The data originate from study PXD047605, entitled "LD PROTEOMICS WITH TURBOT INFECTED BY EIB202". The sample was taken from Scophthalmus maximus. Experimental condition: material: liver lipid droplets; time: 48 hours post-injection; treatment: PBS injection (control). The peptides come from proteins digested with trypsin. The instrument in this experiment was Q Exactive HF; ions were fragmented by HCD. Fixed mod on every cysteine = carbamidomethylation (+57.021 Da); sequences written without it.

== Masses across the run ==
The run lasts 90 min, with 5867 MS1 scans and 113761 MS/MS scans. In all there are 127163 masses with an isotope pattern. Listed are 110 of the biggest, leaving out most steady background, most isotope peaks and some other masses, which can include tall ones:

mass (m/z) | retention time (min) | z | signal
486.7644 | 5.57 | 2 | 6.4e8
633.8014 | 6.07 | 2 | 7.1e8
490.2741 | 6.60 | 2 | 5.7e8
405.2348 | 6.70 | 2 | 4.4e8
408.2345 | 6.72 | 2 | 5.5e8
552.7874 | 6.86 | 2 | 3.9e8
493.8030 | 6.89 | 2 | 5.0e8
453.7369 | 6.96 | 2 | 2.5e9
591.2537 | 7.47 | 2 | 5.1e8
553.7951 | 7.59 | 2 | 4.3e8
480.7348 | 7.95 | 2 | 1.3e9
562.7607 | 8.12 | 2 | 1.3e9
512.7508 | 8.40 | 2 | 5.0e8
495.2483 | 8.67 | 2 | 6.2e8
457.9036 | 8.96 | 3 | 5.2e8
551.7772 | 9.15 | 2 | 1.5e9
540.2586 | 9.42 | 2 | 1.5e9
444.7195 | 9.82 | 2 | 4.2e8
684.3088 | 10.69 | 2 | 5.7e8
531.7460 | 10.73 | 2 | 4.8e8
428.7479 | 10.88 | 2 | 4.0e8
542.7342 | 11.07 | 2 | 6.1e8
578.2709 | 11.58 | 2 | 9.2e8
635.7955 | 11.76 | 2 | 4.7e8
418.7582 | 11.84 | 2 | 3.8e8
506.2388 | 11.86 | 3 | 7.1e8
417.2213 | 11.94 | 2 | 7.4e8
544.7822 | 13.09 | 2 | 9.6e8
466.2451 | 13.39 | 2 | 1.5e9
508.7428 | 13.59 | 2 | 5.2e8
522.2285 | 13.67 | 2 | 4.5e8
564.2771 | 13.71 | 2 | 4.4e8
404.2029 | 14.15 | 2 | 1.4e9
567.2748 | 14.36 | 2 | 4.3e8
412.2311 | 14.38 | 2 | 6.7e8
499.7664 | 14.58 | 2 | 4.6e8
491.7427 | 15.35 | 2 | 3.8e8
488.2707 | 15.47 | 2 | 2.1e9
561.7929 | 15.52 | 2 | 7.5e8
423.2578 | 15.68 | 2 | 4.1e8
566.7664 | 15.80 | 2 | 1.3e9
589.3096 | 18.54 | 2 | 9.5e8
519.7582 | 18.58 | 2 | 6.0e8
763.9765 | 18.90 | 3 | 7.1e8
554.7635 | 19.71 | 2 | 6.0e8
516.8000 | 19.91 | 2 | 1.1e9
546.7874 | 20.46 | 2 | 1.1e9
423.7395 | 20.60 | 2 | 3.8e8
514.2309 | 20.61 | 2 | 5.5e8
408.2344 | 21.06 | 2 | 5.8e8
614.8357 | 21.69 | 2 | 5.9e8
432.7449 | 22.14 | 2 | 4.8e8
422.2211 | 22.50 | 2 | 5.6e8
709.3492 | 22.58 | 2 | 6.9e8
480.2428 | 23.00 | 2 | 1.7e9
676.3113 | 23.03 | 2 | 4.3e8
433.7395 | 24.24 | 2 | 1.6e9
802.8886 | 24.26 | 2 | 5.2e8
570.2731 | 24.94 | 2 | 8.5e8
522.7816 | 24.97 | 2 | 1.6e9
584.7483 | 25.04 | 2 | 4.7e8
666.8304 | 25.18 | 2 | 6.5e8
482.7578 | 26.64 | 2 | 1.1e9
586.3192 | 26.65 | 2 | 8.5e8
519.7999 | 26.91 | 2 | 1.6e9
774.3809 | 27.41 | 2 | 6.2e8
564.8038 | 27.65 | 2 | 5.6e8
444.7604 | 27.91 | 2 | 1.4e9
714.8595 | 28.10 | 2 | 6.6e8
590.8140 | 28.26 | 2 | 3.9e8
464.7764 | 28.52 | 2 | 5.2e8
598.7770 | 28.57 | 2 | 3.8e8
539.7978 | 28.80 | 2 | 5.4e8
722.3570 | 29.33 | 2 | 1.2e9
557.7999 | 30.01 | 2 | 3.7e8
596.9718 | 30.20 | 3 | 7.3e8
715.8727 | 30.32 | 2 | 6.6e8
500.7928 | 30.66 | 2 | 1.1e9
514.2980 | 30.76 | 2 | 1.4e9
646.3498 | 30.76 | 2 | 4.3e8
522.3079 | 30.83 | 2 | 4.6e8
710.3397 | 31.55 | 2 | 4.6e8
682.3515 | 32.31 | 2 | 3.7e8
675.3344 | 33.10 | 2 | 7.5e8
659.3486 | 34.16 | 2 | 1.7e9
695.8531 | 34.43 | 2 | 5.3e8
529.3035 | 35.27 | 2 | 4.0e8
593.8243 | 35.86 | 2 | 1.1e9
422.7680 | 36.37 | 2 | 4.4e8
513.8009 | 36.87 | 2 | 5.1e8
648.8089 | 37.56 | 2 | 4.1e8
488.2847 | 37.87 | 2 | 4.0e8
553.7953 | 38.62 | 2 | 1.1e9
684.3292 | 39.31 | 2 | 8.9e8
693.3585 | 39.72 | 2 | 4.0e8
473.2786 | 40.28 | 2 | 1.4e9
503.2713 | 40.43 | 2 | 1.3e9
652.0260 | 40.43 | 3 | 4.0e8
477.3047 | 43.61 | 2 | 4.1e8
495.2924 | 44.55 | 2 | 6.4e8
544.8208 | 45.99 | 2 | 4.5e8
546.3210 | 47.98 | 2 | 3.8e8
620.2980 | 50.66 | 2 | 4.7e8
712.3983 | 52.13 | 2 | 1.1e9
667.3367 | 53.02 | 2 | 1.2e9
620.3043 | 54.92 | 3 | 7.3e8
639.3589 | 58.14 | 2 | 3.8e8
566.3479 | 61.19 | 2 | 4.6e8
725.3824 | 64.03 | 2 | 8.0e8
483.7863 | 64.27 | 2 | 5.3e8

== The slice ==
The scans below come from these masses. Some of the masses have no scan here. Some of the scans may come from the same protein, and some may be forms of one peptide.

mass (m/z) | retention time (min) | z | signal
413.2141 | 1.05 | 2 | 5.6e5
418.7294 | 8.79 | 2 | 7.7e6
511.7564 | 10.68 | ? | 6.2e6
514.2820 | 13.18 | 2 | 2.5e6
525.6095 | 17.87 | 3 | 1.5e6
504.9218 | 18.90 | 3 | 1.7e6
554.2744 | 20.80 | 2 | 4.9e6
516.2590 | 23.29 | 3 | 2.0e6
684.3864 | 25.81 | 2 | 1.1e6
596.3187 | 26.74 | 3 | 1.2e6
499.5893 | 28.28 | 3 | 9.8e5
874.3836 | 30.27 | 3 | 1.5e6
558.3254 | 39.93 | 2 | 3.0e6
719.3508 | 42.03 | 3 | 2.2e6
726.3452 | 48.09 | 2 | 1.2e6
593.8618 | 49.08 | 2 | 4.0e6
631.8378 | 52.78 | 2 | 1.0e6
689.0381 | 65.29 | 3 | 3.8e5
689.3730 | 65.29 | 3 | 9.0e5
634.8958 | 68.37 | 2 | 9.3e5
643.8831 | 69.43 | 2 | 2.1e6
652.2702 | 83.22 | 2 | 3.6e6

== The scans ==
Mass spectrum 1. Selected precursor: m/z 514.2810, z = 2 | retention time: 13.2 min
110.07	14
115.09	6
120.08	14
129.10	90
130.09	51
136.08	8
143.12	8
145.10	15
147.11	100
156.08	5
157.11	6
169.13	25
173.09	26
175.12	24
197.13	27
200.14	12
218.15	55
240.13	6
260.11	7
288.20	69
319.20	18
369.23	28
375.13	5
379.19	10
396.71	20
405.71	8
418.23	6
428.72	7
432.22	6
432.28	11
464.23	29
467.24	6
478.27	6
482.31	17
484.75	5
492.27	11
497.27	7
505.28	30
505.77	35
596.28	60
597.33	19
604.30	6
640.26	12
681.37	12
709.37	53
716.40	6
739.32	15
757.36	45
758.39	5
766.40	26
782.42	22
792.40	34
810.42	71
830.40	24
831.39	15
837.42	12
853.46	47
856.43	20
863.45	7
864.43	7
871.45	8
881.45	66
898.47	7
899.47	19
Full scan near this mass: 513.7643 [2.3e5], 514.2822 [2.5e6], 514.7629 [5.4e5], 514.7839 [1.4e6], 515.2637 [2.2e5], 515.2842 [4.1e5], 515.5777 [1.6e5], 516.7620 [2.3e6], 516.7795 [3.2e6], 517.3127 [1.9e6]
Best match: RFYELTAK (0.99)
Labelled peaks: y1 +K at 147.11, y2 +A at 218.15, y3 +T at 319.20, y4 +L at 432.28, y7 +FYE at 871.45, b3 +RFY at 467.24, b4 +E at 596.28, b5 +L at 709.37, b6 +T at 810.42, b6++ at 405.71, b7 +A at 881.45, y1-H2O at 129.10, y1-NH3 at 130.09, y2-H2O at 200.14, b6-H2O at 792.40, b6-H2O++ at 396.71, b7-H2O at 863.45, b7-NH3 at 864.43, b7-H2O++ at 432.22, a5 at 681.37, a6 at 782.42, a7 at 853.46, precursor-H2O++ at 505.28, precursor-NH3++ at 505.77, Imm-F at 120.08, Imm-Y at 136.08
Probably mixed in: TAVCDIPPR (2+, m/z 514.76): b2 at 173.09, y1 at 175.12, y3 at 369.23, y4 at 482.31, y6 at 757.36, y7 at 856.43

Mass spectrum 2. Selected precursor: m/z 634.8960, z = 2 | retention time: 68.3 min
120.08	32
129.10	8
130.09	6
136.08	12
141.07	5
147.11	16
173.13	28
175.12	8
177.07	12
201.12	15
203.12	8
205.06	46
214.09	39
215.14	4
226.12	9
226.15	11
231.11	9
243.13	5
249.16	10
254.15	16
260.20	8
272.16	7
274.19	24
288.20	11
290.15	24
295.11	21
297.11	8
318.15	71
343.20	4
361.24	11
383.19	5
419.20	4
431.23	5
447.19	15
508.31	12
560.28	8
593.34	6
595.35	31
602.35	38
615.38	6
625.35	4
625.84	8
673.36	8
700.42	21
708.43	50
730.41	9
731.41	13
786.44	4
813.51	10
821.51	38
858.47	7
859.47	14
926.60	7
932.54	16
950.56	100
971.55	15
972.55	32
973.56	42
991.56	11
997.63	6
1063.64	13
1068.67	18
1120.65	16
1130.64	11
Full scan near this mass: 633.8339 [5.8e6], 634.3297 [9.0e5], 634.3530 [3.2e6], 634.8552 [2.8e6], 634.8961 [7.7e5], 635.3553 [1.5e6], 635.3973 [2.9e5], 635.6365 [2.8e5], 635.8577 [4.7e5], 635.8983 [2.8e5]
Best match: TVAALLPTLLEK (0.90)
Labelled peaks: y1 +K at 147.11, y6 at 700.42, y7 +L at 813.51, y8 +L at 926.60, y9 +A at 997.63, y10 +A at 1068.67, b2 +TV at 201.12, b3 +A at 272.16, b4 +A at 343.20, y1-H2O at 129.10, y1-NH3 at 130.09, b3-H2O at 254.15, a2 at 173.13
Probably mixed in: M(+15.99)GIEILSFTIK (2+, m/z 634.35): b2 at 205.06, y2 at 260.20, b3 at 318.15, y3 at 361.24, b4 at 447.19, y4 at 508.31, b5 at 560.28, y5 at 595.35, b6 at 673.36, y6 at 708.43, y7 at 821.51, y8 at 950.56, y9 at 1063.64, y10 at 1120.65

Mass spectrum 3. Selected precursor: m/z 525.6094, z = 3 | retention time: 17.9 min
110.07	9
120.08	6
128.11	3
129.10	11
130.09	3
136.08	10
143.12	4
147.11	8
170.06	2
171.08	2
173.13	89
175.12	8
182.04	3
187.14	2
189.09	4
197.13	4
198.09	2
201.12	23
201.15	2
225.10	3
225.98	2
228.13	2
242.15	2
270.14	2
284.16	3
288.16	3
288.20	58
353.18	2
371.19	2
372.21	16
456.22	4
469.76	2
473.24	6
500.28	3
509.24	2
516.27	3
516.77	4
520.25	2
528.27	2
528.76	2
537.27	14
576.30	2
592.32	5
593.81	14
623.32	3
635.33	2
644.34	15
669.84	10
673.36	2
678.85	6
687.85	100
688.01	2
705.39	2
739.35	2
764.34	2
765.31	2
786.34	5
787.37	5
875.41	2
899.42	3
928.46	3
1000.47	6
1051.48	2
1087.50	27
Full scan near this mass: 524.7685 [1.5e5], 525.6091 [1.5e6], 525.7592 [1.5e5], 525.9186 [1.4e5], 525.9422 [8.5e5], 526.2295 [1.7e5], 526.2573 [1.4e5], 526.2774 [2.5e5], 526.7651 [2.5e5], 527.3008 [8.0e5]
Best match: SLSTLQSDSRPDLR (0.99)
Labelled peaks: y1 +R at 175.12, y2 +L at 288.20, y4 +PD at 500.28, y6++ +SR at 372.21, y8++ +SD at 473.24, y9++ +Q at 537.27, y10++ +L at 593.81, y11++ +T at 644.34, y12++ +S at 687.85, b2 +SL at 201.12, y9-H2O++ at 528.27, y9-NH3++ at 528.76, y11-H2O++ at 635.33, y12-H2O++ at 678.85, b3-H2O at 270.14, b4-H2O at 371.19, a2 at 173.13, internal ST-H2O at 171.08, internal ST at 189.09, internal LQ at 242.15, internal DSRP at 456.22

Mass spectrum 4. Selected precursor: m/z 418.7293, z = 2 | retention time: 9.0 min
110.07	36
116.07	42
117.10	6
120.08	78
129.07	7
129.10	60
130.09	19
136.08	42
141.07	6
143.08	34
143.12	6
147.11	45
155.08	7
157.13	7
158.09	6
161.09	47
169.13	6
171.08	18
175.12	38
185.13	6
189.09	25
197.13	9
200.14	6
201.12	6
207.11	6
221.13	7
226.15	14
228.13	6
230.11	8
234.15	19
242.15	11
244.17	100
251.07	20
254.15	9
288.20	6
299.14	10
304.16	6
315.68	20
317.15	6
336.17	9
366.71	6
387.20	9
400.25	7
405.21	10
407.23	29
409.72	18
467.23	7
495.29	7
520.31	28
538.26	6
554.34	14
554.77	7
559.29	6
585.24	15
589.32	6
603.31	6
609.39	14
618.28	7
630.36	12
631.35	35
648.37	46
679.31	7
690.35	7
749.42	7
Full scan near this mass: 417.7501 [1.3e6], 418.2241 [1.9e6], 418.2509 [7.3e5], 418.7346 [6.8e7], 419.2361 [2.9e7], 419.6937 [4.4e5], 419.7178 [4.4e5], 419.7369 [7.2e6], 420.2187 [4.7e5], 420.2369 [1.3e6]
Best match: STQIIM(+15.99)K (0.85)
Labelled peaks: y1 +K at 147.11, y3 +IM(+15.99) at 407.23, y4 +I at 520.31, y5 +Q at 648.37, y6 +T at 749.42, b2 +ST at 189.09, b3 +Q at 317.15, b6 +IIM(+15.99) at 690.35, y1-H2O at 129.10, y1-NH3 at 130.09, y5-NH3 at 631.35, y6-NH3++ at 366.71, b2-H2O at 171.08, b3-H2O at 299.14, a2 at 161.09, precursor-H2O++ at 409.72

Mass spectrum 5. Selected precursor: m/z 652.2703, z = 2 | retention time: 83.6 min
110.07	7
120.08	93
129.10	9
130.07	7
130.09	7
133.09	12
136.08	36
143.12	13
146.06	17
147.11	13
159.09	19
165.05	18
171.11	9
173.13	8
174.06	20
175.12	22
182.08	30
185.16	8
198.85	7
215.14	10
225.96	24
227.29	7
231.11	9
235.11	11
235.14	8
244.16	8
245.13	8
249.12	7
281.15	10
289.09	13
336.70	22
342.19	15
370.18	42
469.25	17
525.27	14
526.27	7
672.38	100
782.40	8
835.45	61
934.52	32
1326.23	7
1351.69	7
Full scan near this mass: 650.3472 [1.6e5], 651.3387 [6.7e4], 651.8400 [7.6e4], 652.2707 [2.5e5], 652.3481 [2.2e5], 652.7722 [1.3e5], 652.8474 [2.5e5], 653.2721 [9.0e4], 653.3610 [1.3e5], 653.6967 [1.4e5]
Best match: unidentified

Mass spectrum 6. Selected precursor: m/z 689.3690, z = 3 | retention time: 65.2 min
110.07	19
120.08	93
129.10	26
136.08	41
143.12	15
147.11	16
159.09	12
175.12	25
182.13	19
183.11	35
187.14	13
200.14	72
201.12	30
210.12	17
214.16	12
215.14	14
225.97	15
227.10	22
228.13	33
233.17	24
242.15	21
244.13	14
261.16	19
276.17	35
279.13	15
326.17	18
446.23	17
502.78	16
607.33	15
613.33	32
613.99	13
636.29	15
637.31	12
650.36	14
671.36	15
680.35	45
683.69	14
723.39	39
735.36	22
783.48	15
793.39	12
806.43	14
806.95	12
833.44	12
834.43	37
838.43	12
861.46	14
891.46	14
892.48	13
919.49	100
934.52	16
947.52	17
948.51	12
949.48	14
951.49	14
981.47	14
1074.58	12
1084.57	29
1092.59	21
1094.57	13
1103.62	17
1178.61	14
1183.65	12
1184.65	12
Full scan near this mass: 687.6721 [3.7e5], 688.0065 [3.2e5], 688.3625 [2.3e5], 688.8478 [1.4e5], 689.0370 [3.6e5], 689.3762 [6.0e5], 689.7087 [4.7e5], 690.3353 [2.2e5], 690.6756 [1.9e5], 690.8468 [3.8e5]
Best match: QVPEVETVVHLVVASSDTR as its M+1 isotope (0.99)
Labelled peaks: y1 +R at 175.12, y2 +T at 276.17, y6 at 636.29, y7 +V at 735.36, y8 +V at 834.43, y9 +L at 947.52, y10 +H at 1084.57, y11 +V at 1183.65, y15++ at 806.43, y17++ +PE at 919.49, y17+++ at 613.33, b2 +QV at 228.13, b2-H2O at 210.12, b11-H2O++ at 607.33, a2 at 200.14, internal VPE at 326.17, Imm-H at 110.07, y11 iso1 at 1184.65

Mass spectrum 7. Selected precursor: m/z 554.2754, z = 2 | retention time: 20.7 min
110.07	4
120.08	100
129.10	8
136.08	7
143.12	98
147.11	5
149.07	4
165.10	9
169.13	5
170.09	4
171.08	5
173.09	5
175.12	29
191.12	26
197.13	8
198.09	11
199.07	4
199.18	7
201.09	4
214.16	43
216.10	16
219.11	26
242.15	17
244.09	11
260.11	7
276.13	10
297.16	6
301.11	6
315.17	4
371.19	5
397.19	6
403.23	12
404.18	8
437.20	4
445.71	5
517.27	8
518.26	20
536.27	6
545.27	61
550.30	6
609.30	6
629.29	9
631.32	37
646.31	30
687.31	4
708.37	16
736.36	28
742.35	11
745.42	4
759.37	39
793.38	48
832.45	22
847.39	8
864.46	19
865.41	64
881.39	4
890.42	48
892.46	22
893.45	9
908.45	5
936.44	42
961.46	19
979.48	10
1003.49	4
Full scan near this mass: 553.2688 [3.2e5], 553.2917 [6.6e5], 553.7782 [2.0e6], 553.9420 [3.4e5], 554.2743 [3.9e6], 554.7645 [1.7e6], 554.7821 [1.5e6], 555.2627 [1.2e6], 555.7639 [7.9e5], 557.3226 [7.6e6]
Best match: QSVFQDVER (0.99)
Labelled peaks: y1 +R at 175.12, y3 +VE at 403.23, y4 +D at 518.26, y5 +Q at 646.31, y6 +F at 793.38, y6++ at 397.19, y7 +V at 892.46, y8 +S at 979.48, b2 +QS at 216.10, b3 +V at 315.17, y5-NH3 at 629.29, b2-H2O at 198.09, b2-NH3 at 199.07, b3-H2O at 297.16, b6-H2O at 687.31, precursor-H2O++ at 545.27, Imm-F at 120.08
Probably mixed in: FAMQNLNDR (2+, m/z 554.76): b2 at 219.11, y4 at 517.27, y5 at 631.32, y6 at 759.37, y7 at 890.42, y8 at 961.46

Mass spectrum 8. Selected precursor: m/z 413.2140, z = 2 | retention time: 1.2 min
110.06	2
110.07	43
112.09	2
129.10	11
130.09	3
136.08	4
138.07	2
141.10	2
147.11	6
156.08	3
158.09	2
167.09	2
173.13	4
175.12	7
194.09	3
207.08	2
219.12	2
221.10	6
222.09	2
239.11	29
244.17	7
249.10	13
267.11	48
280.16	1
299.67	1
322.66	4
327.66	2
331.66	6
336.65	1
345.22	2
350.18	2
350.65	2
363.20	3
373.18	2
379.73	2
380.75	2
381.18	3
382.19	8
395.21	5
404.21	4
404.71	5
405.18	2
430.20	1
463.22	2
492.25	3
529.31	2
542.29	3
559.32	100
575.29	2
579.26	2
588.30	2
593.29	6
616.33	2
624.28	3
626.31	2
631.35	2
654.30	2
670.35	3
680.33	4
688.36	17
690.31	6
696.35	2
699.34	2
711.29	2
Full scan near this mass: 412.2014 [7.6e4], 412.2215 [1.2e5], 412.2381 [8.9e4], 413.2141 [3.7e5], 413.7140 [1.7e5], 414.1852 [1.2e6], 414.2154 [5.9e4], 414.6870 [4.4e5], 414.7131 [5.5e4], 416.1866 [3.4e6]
Best match: HEPVSTR (0.95)
Labelled peaks: y1 +R at 175.12, y3 +ST at 363.20, y5 +PV at 559.32, y5++ at 280.16, y6 +E at 688.36, b2 +HE at 267.11, y1-NH3 at 158.09, y5-NH3 at 542.29, y6-H2O at 670.35, b2-H2O at 249.10, a2 at 239.11, Imm-H at 110.07, Imm-R-NH3 at 112.09
Probably mixed in: M(+15.99)STM(+15.99)TPK (2+, m/z 414.19): y1 at 147.11, y2 at 244.17, y3 at 345.22, y4 at 492.25, y5 at 593.29, y6 at 680.33

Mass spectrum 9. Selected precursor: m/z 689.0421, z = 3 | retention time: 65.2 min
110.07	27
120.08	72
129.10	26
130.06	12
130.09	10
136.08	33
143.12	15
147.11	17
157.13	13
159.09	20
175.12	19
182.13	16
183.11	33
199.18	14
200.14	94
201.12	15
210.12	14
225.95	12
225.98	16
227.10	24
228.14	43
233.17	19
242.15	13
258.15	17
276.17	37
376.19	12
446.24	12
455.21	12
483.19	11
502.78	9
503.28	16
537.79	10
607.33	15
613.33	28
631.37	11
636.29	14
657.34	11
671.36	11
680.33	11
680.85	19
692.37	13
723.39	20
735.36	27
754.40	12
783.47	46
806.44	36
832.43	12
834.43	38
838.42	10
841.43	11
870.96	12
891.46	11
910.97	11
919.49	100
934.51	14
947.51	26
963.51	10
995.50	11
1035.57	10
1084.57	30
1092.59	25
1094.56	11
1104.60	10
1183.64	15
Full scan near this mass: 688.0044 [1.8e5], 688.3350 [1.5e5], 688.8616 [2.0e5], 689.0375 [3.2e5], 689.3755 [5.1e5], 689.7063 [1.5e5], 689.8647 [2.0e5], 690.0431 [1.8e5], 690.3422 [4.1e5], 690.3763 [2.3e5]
Best match: QVPEVETVVHLVVASSDTR (0.90)
Labelled peaks: y1 +R at 175.12, y2 +T at 276.17, y6 at 636.29, y7 +V at 735.36, y8 +V at 834.43, y9 +L at 947.51, y10 +H at 1084.57, y11 +V at 1183.64, y15++ at 806.44, y16++ +E at 870.96, y17++ +P at 919.49, y17+++ at 613.33, b2 +QV at 228.14, y17-NH3++ at 910.97, b2-H2O at 210.12, b9-H2O at 963.51, b11-H2O++ at 607.33, a2 at 200.14, internal TV-H2O at 183.11, internal TV at 201.12, internal PE at 227.10, internal VAS at 258.15, internal PEVE at 455.21, Imm-H at 110.07

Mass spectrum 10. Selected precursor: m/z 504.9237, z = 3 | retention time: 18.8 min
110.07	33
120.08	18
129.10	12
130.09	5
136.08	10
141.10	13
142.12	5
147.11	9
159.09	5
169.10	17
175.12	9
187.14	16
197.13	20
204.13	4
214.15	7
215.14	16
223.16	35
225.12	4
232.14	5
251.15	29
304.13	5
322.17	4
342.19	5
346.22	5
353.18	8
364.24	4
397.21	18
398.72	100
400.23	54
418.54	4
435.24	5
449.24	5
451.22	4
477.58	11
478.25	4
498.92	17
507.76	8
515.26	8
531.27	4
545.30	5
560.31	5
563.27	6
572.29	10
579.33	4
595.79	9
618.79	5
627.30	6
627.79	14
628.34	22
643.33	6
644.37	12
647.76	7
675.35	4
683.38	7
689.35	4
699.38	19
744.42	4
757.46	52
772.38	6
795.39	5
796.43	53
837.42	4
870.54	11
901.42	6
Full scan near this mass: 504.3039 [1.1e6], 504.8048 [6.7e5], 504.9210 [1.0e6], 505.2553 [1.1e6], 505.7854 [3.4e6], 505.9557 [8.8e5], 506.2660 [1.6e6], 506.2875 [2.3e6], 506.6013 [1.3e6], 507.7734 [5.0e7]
Best match: QLQELEEAHM(+15.99)LR (0.90)
Labelled peaks: y1 +R at 175.12, y3 +M(+15.99)L at 435.24, y4 +H at 572.29, y5 +A at 643.33, y5++ at 322.17, y6 +E at 772.38, y7 +E at 901.42, y7++ at 451.22, y8++ +L at 507.76, y9-H2O++ at 563.27, y10-H2O++ at 627.30, y10-NH3++ at 627.79, b2-NH3 at 225.12, b3-NH3 at 353.18, a2 at 214.15, precursor-H2O+++ at 498.92, Imm-H at 110.07
Probably mixed in: HIIVLAEGR (2+, m/z 504.30): y2 at 232.14, b2 at 251.15, b3 at 364.24, y5 at 545.30, y6 at 644.37, y7 at 757.46, y8 at 870.54

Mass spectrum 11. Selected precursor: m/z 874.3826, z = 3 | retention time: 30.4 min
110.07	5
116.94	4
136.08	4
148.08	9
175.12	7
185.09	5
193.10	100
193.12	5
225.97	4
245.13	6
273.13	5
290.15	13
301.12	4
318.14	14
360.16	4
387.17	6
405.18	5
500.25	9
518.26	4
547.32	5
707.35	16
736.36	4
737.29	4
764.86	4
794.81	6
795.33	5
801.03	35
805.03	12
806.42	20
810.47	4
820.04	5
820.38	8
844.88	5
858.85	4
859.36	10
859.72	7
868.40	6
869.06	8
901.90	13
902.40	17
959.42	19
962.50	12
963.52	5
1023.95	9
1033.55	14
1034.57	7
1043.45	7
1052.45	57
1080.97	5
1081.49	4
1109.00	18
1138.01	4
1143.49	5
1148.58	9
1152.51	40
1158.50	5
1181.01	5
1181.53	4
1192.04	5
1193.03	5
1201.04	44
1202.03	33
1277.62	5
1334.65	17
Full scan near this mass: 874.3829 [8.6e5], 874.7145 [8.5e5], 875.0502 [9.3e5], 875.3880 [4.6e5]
Best match: unassigned

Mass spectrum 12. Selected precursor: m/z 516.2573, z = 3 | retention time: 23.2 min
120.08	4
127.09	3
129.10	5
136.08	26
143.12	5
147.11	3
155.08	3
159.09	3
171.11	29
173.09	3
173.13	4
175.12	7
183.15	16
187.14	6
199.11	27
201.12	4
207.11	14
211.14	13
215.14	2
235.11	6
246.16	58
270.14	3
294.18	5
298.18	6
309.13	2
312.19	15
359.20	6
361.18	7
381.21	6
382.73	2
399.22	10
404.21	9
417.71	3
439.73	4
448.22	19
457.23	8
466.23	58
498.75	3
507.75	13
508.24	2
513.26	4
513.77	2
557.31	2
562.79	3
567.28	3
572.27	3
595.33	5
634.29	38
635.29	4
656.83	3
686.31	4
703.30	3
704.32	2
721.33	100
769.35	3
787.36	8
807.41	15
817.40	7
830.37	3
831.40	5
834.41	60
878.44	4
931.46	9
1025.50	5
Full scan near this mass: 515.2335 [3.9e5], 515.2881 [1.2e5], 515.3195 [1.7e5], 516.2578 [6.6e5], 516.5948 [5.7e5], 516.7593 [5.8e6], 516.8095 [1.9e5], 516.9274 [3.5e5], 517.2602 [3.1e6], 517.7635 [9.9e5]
Best match: YASTVFAPDHVPSR (0.90)
Labelled peaks: y1 +R at 175.12, y3 +PS at 359.20, y5 +HV at 595.33, y7 +PD at 807.41, y7++ at 404.21, y8 +A at 878.44, y8++ at 439.73, y9 +F at 1025.50, y9++ at 513.26, y10++ +V at 562.79, y12++ +ST at 656.83, b2 +YA at 235.11, a2 at 207.11, Imm-F at 120.08, Imm-Y at 136.08
Probably mixed in: TPLSWSDAR (2+, m/z 516.76): b2 at 199.11, y2 at 246.16, b3 at 312.19, y3 at 361.18, b4 at 399.22, y4 at 448.22, y5 at 634.29, y6 at 721.33, b7 at 787.36, y7 at 834.41, y8 at 931.46

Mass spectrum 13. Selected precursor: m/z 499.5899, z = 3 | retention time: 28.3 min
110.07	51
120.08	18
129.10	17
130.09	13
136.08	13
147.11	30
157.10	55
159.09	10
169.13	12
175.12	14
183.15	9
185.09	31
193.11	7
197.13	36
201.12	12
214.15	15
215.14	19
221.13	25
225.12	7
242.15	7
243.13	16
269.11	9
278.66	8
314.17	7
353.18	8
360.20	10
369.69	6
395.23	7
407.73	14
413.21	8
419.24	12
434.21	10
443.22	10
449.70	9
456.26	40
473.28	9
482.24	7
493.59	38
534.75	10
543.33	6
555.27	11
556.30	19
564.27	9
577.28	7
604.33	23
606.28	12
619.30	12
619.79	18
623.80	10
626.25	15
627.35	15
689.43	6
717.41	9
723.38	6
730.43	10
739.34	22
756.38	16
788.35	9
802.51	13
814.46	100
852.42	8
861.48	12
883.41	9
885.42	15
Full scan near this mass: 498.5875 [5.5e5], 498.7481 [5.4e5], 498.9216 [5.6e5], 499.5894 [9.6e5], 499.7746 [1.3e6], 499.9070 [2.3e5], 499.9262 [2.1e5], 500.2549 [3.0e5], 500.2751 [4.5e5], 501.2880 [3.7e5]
Relative to scan 10, this peptide measures about 16.00 Da lighter. The peaks in common include scan 10's y1. Shifted by that mass, divided by the ion's charge: scan 10's y3 to 419.24, y4 to 556.30, y5++ to 314.17, y6 to 756.38, y7 to 885.42.
Best match: QLQELEEAHMLR (0.99)
Labelled peaks: y1 +R at 175.12, y3 +ML at 419.24, y4 +H at 556.30, y4++ at 278.66, y5++ +A at 314.17, y6 +E at 756.38, y7 +E at 885.42, y7++ at 443.22, y9++ +EL at 564.27, b2 +QL at 242.15, y6-NH3 at 739.34, y6-H2O++ at 369.69, y7-H2O++ at 434.21, y9-H2O++ at 555.27, y10-H2O++ at 619.30, y10-NH3++ at 619.79, b2-NH3 at 225.12, b3-NH3 at 353.18, b6-H2O at 723.38, b7-H2O at 852.42, a2 at 214.15, precursor-H2O+++ at 493.59, Imm-H at 110.07
Probably mixed in: SPPLMIAGGR (2+, m/z 499.78): b2 at 185.09, y4 at 360.20, b4 at 395.23, y5 at 473.28, y6 at 604.33, y7 at 717.41, y8 at 814.46

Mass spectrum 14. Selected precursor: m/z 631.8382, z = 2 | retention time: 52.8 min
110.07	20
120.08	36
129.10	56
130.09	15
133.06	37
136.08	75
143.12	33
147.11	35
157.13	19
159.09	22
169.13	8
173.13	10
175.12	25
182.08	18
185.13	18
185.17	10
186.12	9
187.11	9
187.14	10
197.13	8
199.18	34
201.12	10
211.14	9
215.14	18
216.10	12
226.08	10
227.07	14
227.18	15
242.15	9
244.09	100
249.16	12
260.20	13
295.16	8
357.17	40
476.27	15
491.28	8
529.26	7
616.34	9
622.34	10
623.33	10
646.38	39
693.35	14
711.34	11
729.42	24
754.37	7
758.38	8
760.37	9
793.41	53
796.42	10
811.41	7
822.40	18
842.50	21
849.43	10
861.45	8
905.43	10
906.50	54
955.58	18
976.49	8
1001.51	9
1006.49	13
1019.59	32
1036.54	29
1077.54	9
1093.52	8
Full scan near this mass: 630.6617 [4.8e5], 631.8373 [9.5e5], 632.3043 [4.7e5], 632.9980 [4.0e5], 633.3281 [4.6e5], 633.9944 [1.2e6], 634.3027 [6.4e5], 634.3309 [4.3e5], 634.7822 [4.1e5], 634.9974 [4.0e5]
Best match: DQLLM(+15.99)GLSELK (0.99)
Labelled peaks: y1 +K at 147.11, y2 +L at 260.20, y4 +SE at 476.27, y6 +GL at 646.38, y7 +M(+15.99) at 793.41, y8 +L at 906.50, y9 +L at 1019.59, b2 +DQ at 244.09, b3 +L at 357.17, y1-H2O at 129.10, y1-NH3 at 130.09, y7-CH4SO at 729.42, y8-CH4SO at 842.50, y9-CH4SO at 955.58, b2-H2O at 226.08, b2-NH3 at 227.07, a2 at 216.10, precursor-NH3++ at 623.33

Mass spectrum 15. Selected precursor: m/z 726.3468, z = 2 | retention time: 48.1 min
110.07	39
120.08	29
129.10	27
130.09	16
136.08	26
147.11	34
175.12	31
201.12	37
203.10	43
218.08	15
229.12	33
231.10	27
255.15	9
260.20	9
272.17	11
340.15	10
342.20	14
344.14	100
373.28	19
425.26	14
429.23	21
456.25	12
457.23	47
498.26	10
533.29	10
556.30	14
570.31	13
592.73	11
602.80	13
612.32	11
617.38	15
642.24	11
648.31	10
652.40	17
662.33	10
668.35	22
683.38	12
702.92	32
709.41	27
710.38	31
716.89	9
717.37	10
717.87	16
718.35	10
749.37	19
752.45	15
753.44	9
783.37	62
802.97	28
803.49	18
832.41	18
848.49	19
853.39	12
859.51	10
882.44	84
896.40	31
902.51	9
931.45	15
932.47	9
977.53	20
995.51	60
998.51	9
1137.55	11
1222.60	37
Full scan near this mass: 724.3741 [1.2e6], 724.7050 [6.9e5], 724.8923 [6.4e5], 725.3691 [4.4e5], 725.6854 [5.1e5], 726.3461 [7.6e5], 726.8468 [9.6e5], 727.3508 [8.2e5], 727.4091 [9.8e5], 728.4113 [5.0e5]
Best match: DIDLVM(+15.99)SEGLGMR (0.99)
Labelled peaks: y1 +R at 175.12, y5 at 533.29, y6 +E at 662.33, y7 +S at 749.37, y8 +M(+15.99) at 896.40, b2 +DI at 229.12, b3 +D at 344.14, b4 +L at 457.23, b5 +V at 556.30, a2 at 201.12, a4 at 429.23, internal IDL at 342.20

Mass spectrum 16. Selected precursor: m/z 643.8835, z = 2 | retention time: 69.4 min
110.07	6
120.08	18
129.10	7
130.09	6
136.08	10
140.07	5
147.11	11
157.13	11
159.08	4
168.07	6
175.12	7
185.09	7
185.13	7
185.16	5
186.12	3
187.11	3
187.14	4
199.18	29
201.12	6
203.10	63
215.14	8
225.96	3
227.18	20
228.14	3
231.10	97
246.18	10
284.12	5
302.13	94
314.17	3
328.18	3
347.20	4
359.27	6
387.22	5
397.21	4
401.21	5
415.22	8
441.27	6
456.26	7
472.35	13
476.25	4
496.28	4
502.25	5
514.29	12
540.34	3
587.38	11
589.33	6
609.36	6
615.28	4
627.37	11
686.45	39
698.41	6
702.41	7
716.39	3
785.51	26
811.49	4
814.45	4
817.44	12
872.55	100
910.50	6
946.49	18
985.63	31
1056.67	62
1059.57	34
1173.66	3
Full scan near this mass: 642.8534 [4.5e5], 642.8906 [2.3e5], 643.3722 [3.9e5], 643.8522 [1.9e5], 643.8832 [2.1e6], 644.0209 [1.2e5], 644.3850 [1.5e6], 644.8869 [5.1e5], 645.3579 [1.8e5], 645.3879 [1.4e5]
Best match: TEALSVVDLIVK (0.99)
Labelled peaks: y1 +K at 147.11, y2 +V at 246.18, y3 +I at 359.27, y4 +L at 472.35, y5 +D at 587.38, y6 +V at 686.45, y7 +V at 785.51, y8 +S at 872.55, y9 +L at 985.63, y10 +A at 1056.67, b2 +TE at 231.10, b3 +A at 302.13, b4 +L at 415.22, b5 +S at 502.25, y1-H2O at 129.10, y1-NH3 at 130.09, b3-H2O at 284.12, b4-H2O at 397.21, b9-H2O at 910.50, a2 at 203.10, a4 at 387.22, internal AL-CO at 157.13, internal AL at 185.13, internal SV at 187.11, internal LS at 201.12, internal EAL at 314.17, internal VDL at 328.18, internal EALS at 401.21, internal VDLI at 441.27
Probably mixed in: IIIEDLLEATR (2+, m/z 643.37): y1 at 175.12, b2 at 227.18, y3 at 347.20, y4 at 476.25, y5 at 589.33, y6 at 702.41, y7 at 817.44, y8 at 946.49, y9 at 1059.57

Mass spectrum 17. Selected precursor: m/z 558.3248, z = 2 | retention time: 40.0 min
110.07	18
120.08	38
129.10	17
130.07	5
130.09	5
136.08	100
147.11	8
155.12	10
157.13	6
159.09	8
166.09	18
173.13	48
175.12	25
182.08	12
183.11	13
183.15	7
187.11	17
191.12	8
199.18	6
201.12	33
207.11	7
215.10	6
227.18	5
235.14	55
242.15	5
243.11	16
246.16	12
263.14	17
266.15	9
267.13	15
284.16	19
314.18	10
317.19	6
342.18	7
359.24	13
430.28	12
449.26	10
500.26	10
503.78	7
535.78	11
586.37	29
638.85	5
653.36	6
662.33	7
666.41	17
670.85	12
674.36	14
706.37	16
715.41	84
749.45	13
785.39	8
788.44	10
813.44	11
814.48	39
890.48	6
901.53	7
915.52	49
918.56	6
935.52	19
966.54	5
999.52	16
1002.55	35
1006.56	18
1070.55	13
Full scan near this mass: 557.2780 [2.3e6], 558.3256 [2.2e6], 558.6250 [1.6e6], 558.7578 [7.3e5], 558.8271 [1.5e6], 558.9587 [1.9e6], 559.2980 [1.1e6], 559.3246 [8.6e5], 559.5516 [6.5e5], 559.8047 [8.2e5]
Best match: LSTVENLLAR (0.99)
Labelled peaks: y1 +R at 175.12, y2 +A at 246.16, y3 +L at 359.24, y5 +NL at 586.37, y6 +E at 715.41, y7 +V at 814.48, y8 +T at 915.52, y9 +S at 1002.55, b2 +LS at 201.12, y8-H2O++ at 449.26, b2-H2O at 183.11, b3-H2O at 284.16, a2 at 173.13
Probably mixed in: VYAGNVAWM(+15.99)HVLAAR (3+, m/z 558.63): b2 at 263.14, y3 at 317.19, y4 at 430.28, y6 at 666.41, y7 at 813.44, y8 at 999.52, y9 at 1070.55

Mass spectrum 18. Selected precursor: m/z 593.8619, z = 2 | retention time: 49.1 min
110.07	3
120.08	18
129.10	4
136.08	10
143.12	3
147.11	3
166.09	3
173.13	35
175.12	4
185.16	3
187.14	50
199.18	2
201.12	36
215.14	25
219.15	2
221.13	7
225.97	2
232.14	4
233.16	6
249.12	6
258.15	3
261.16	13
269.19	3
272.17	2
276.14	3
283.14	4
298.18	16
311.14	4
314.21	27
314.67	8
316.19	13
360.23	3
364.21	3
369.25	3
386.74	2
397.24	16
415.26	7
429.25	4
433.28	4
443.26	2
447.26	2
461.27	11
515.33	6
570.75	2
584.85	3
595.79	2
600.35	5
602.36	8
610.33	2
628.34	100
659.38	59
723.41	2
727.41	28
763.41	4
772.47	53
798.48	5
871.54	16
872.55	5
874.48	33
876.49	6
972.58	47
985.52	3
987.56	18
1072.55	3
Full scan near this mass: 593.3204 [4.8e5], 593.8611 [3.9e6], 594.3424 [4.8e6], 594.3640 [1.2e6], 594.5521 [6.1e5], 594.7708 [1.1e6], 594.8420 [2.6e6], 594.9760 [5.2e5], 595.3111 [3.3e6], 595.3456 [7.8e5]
Best match: TITVIGSGLIGR (0.99)
Labelled peaks: y1 +R at 175.12, y2 +G at 232.14, y5 +GLI at 515.33, y6 +S at 602.36, y7 +G at 659.38, y8 +I at 772.47, y8++ at 386.74, y9 +V at 871.54, y10 +T at 972.58, b2 +TI at 215.14, b3 +T at 316.19, b4 +V at 415.26, b3-H2O at 298.18, b4-H2O at 397.24, a2 at 187.14, internal IGS at 258.15
Probably mixed in: SILFVPTSAPR (2+, m/z 594.34): b2 at 201.12, y2 at 272.17, b3 at 314.21, b4 at 461.27, y6 at 628.34, y7 at 727.41, y8 at 874.48, y9 at 987.56

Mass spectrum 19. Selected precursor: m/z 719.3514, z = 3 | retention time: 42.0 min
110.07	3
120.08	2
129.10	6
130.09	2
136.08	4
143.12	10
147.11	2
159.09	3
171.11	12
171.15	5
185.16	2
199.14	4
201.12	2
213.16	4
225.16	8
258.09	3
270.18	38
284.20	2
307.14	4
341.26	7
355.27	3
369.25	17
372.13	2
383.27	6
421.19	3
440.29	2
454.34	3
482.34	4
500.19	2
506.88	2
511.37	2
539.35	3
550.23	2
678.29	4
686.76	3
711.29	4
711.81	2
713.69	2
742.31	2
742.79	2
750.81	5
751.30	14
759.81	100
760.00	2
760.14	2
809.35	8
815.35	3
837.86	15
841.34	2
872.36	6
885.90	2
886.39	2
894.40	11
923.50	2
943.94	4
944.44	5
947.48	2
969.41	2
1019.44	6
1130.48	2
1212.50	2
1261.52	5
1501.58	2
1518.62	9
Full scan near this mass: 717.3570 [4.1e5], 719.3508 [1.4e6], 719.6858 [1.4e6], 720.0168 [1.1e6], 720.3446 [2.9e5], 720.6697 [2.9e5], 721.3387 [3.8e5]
Best match: GLVVLGVPCNQFGHQENCK (0.99)
Labelled peaks: y1 +K at 147.11, y2 +C at 307.14, y3 +N at 421.19, y4 +E at 550.23, y5 +Q at 678.29, y6 +H at 815.35, y7 +G at 872.36, y8 +F at 1019.44, y11++ +CNQ at 711.29, y12 +P at 1518.62, y12++ at 759.81, y13++ +V at 809.35, y14++ +G at 837.86, y15++ +L at 894.40, y16++ +V at 943.94, b2 +GL at 171.11, b3 +V at 270.18, b4 +V at 369.25, b5 +L at 482.34, b6 +G at 539.35, y1-H2O at 129.10, y1-NH3 at 130.09, y9-NH3 at 1130.48, y12-NH3 at 1501.58, y12-H2O++ at 750.81, y12-NH3++ at 751.30, y15-NH3++ at 885.90, a2 at 143.12, a4 at 341.26, a5 at 454.34, precursor-NH3+++ at 713.69, internal VV-CO at 171.15, internal LV-CO at 185.16, internal VV at 199.14, internal LV at 213.16, internal PC at 258.09, internal PCN at 372.13, internal PCNQ at 500.19, Imm-H at 110.07, Imm-F at 120.08, y16++ iso1 at 944.44

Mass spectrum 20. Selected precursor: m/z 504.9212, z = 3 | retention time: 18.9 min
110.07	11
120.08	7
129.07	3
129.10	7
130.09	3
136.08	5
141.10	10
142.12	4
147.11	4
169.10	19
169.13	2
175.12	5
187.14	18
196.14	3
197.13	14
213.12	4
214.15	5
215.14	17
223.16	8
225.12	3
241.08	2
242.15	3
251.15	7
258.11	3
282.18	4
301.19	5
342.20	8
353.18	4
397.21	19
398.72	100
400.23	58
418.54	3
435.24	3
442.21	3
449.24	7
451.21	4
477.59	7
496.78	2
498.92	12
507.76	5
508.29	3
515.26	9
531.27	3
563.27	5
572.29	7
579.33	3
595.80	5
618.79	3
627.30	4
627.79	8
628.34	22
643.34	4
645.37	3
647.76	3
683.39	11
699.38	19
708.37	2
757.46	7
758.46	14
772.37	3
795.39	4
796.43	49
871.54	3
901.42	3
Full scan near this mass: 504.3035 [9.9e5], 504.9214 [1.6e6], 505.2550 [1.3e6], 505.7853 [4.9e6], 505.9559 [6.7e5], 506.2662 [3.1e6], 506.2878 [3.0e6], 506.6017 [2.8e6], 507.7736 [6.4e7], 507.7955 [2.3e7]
Same precursor as scan 10 and at about the same time. Shared peaks include scan 10's y1, y3, y4, y5, y6, y7, y7++ and y8++.
Best match: QLQELEEAHM(+15.99)LR (0.99)
Labelled peaks: y1 +R at 175.12, y3 +M(+15.99)L at 435.24, y4 +H at 572.29, y5 +A at 643.34, y6 +E at 772.37, y7 +E at 901.42, y7++ at 451.21, y8++ +L at 507.76, b2 +QL at 242.15, y5-CH4SO at 579.33, y6-CH4SO at 708.37, y7-H2O++ at 442.21, y9-H2O++ at 563.27, y10-H2O++ at 627.30, y10-NH3++ at 627.79, b2-NH3 at 225.12, b3-NH3 at 353.18, a2 at 214.15, precursor-H2O+++ at 498.92, Imm-H at 110.07

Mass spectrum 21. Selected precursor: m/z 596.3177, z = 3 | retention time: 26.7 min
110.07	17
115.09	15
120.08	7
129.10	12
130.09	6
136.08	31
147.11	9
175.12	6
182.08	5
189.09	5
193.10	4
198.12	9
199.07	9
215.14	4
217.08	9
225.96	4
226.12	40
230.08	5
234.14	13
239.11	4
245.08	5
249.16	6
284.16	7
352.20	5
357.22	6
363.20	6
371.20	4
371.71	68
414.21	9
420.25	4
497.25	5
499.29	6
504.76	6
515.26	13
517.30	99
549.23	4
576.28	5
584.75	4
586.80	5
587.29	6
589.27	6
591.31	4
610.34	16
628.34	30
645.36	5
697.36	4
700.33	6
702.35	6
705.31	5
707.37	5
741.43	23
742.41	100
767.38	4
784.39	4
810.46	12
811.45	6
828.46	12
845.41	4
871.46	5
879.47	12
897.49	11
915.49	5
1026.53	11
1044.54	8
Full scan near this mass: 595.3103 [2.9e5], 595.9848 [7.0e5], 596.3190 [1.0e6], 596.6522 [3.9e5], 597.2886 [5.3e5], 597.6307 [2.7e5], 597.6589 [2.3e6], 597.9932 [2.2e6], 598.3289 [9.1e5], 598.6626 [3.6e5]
Best match: YIHTLLSSEPQPSVSK as its M+1 isotope (0.99)
Labelled peaks: y1 +K at 147.11, y2 +S at 234.14, y4 +SV at 420.25, y5 +P at 517.30, y6 +Q at 645.36, y7 +P at 742.41, y7++ at 371.71, y8 +E at 871.46, b3 +YIH at 414.21, b4 +T at 515.26, b5 +L at 628.34, b6 +L at 741.43, b7 +S at 828.46, b8 +S at 915.49, b9 +E at 1044.54, y1-H2O at 129.10, y1-NH3 at 130.09, y5-H2O at 499.29, y7-NH3++ at 363.20, b4-H2O at 497.25, b5-H2O at 610.34, b7-H2O at 810.46, b8-H2O at 897.49, b9-H2O at 1026.53, a2 at 249.16, internal SE-CO at 189.09, internal PQ-CO at 198.12, internal SE-H2O at 199.07, internal TL at 215.14, internal SE at 217.08, internal PQ at 226.12, internal PSV at 284.16, internal IHT at 352.20, internal PSVS at 371.20, Imm-H at 110.07, Imm-Y at 136.08

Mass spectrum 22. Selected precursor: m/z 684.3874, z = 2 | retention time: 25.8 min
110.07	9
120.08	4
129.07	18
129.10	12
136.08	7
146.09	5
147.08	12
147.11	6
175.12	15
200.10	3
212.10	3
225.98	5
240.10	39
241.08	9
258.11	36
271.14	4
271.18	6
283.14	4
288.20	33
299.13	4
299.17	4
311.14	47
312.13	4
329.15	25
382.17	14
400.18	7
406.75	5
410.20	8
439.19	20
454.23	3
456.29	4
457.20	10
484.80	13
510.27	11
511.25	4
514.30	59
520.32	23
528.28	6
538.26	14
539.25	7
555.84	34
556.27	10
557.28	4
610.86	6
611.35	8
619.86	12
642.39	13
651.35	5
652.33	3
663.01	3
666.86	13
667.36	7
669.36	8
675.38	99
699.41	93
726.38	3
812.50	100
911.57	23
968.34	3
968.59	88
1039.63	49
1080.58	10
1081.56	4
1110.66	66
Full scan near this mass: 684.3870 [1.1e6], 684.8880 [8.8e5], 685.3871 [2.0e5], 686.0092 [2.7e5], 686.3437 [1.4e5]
Best match: unknown

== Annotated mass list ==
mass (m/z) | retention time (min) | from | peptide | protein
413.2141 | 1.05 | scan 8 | HEPVSTR | ecpas
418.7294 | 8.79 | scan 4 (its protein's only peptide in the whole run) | STQIIM(+15.99)K | Uncharacterized protein (A0A6A4T092) (rests on one peptide)
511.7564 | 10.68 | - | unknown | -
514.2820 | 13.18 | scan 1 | RFYELTAK | gpx1a
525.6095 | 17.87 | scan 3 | SLSTLQSDSRPDLR | ecpas
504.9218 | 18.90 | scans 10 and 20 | QLQELEEAHM(+15.99)LR | CRYL1
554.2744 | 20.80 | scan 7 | QSVFQDVER | CRYL1
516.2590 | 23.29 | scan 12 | YASTVFAPDHVPSR | ecpas
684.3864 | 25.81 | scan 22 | unknown | -
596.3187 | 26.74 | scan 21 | YIHTLLSSEPQPSVSK as its M+1 isotope | ecpas
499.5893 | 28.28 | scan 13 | QLQELEEAHMLR | CRYL1
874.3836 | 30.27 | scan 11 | unknown | -
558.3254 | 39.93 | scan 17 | LSTVENLLAR | ecpas
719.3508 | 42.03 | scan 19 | GLVVLGVPCNQFGHQENCK | gpx1a
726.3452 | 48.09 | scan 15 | DIDLVM(+15.99)SEGLGMR | CRYL1
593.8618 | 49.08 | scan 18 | TITVIGSGLIGR | CRYL1
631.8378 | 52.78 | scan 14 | DQLLM(+15.99)GLSELK | CRYL1
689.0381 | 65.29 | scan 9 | QVPEVETVVHLVVASSDTR | ecpas
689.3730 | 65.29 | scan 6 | QVPEVETVVHLVVASSDTR as its M+1 isotope | ecpas
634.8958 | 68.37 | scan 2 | TVAALLPTLLEK | ecpas
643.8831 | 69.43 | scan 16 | TEALSVVDLIVK | ecpas
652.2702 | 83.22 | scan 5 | unknown | -

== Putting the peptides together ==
- Scans 1 and 19: 2 peptides of Glutathione peroxidase 1 (gpx1a, A0A8D3B3T9). These scans cover residues 7-14 and 48-66 of its 178 residues.
- Scans 2, 3, 6, 8, 9, 12, 16, 17 and 21: 8 peptides of Proteasome-associated protein ECM29-like (ecpas, A0A8D3DN69). These scans cover residues 252-270, 335-341, 519-532, 645-660, 847-856, 1258-1269, 1800-1811 and 1833-1846 of its 1860 residues.
- Scans 7, 10, 13, 14, 15, 18 and 20: 5 peptides of Crystallin, lambda 1 (CRYL1, A0A2U9CAB6). These scans cover residues 8-19, 52-63, 103-111, 219-231 and 304-314 of its 317 residues.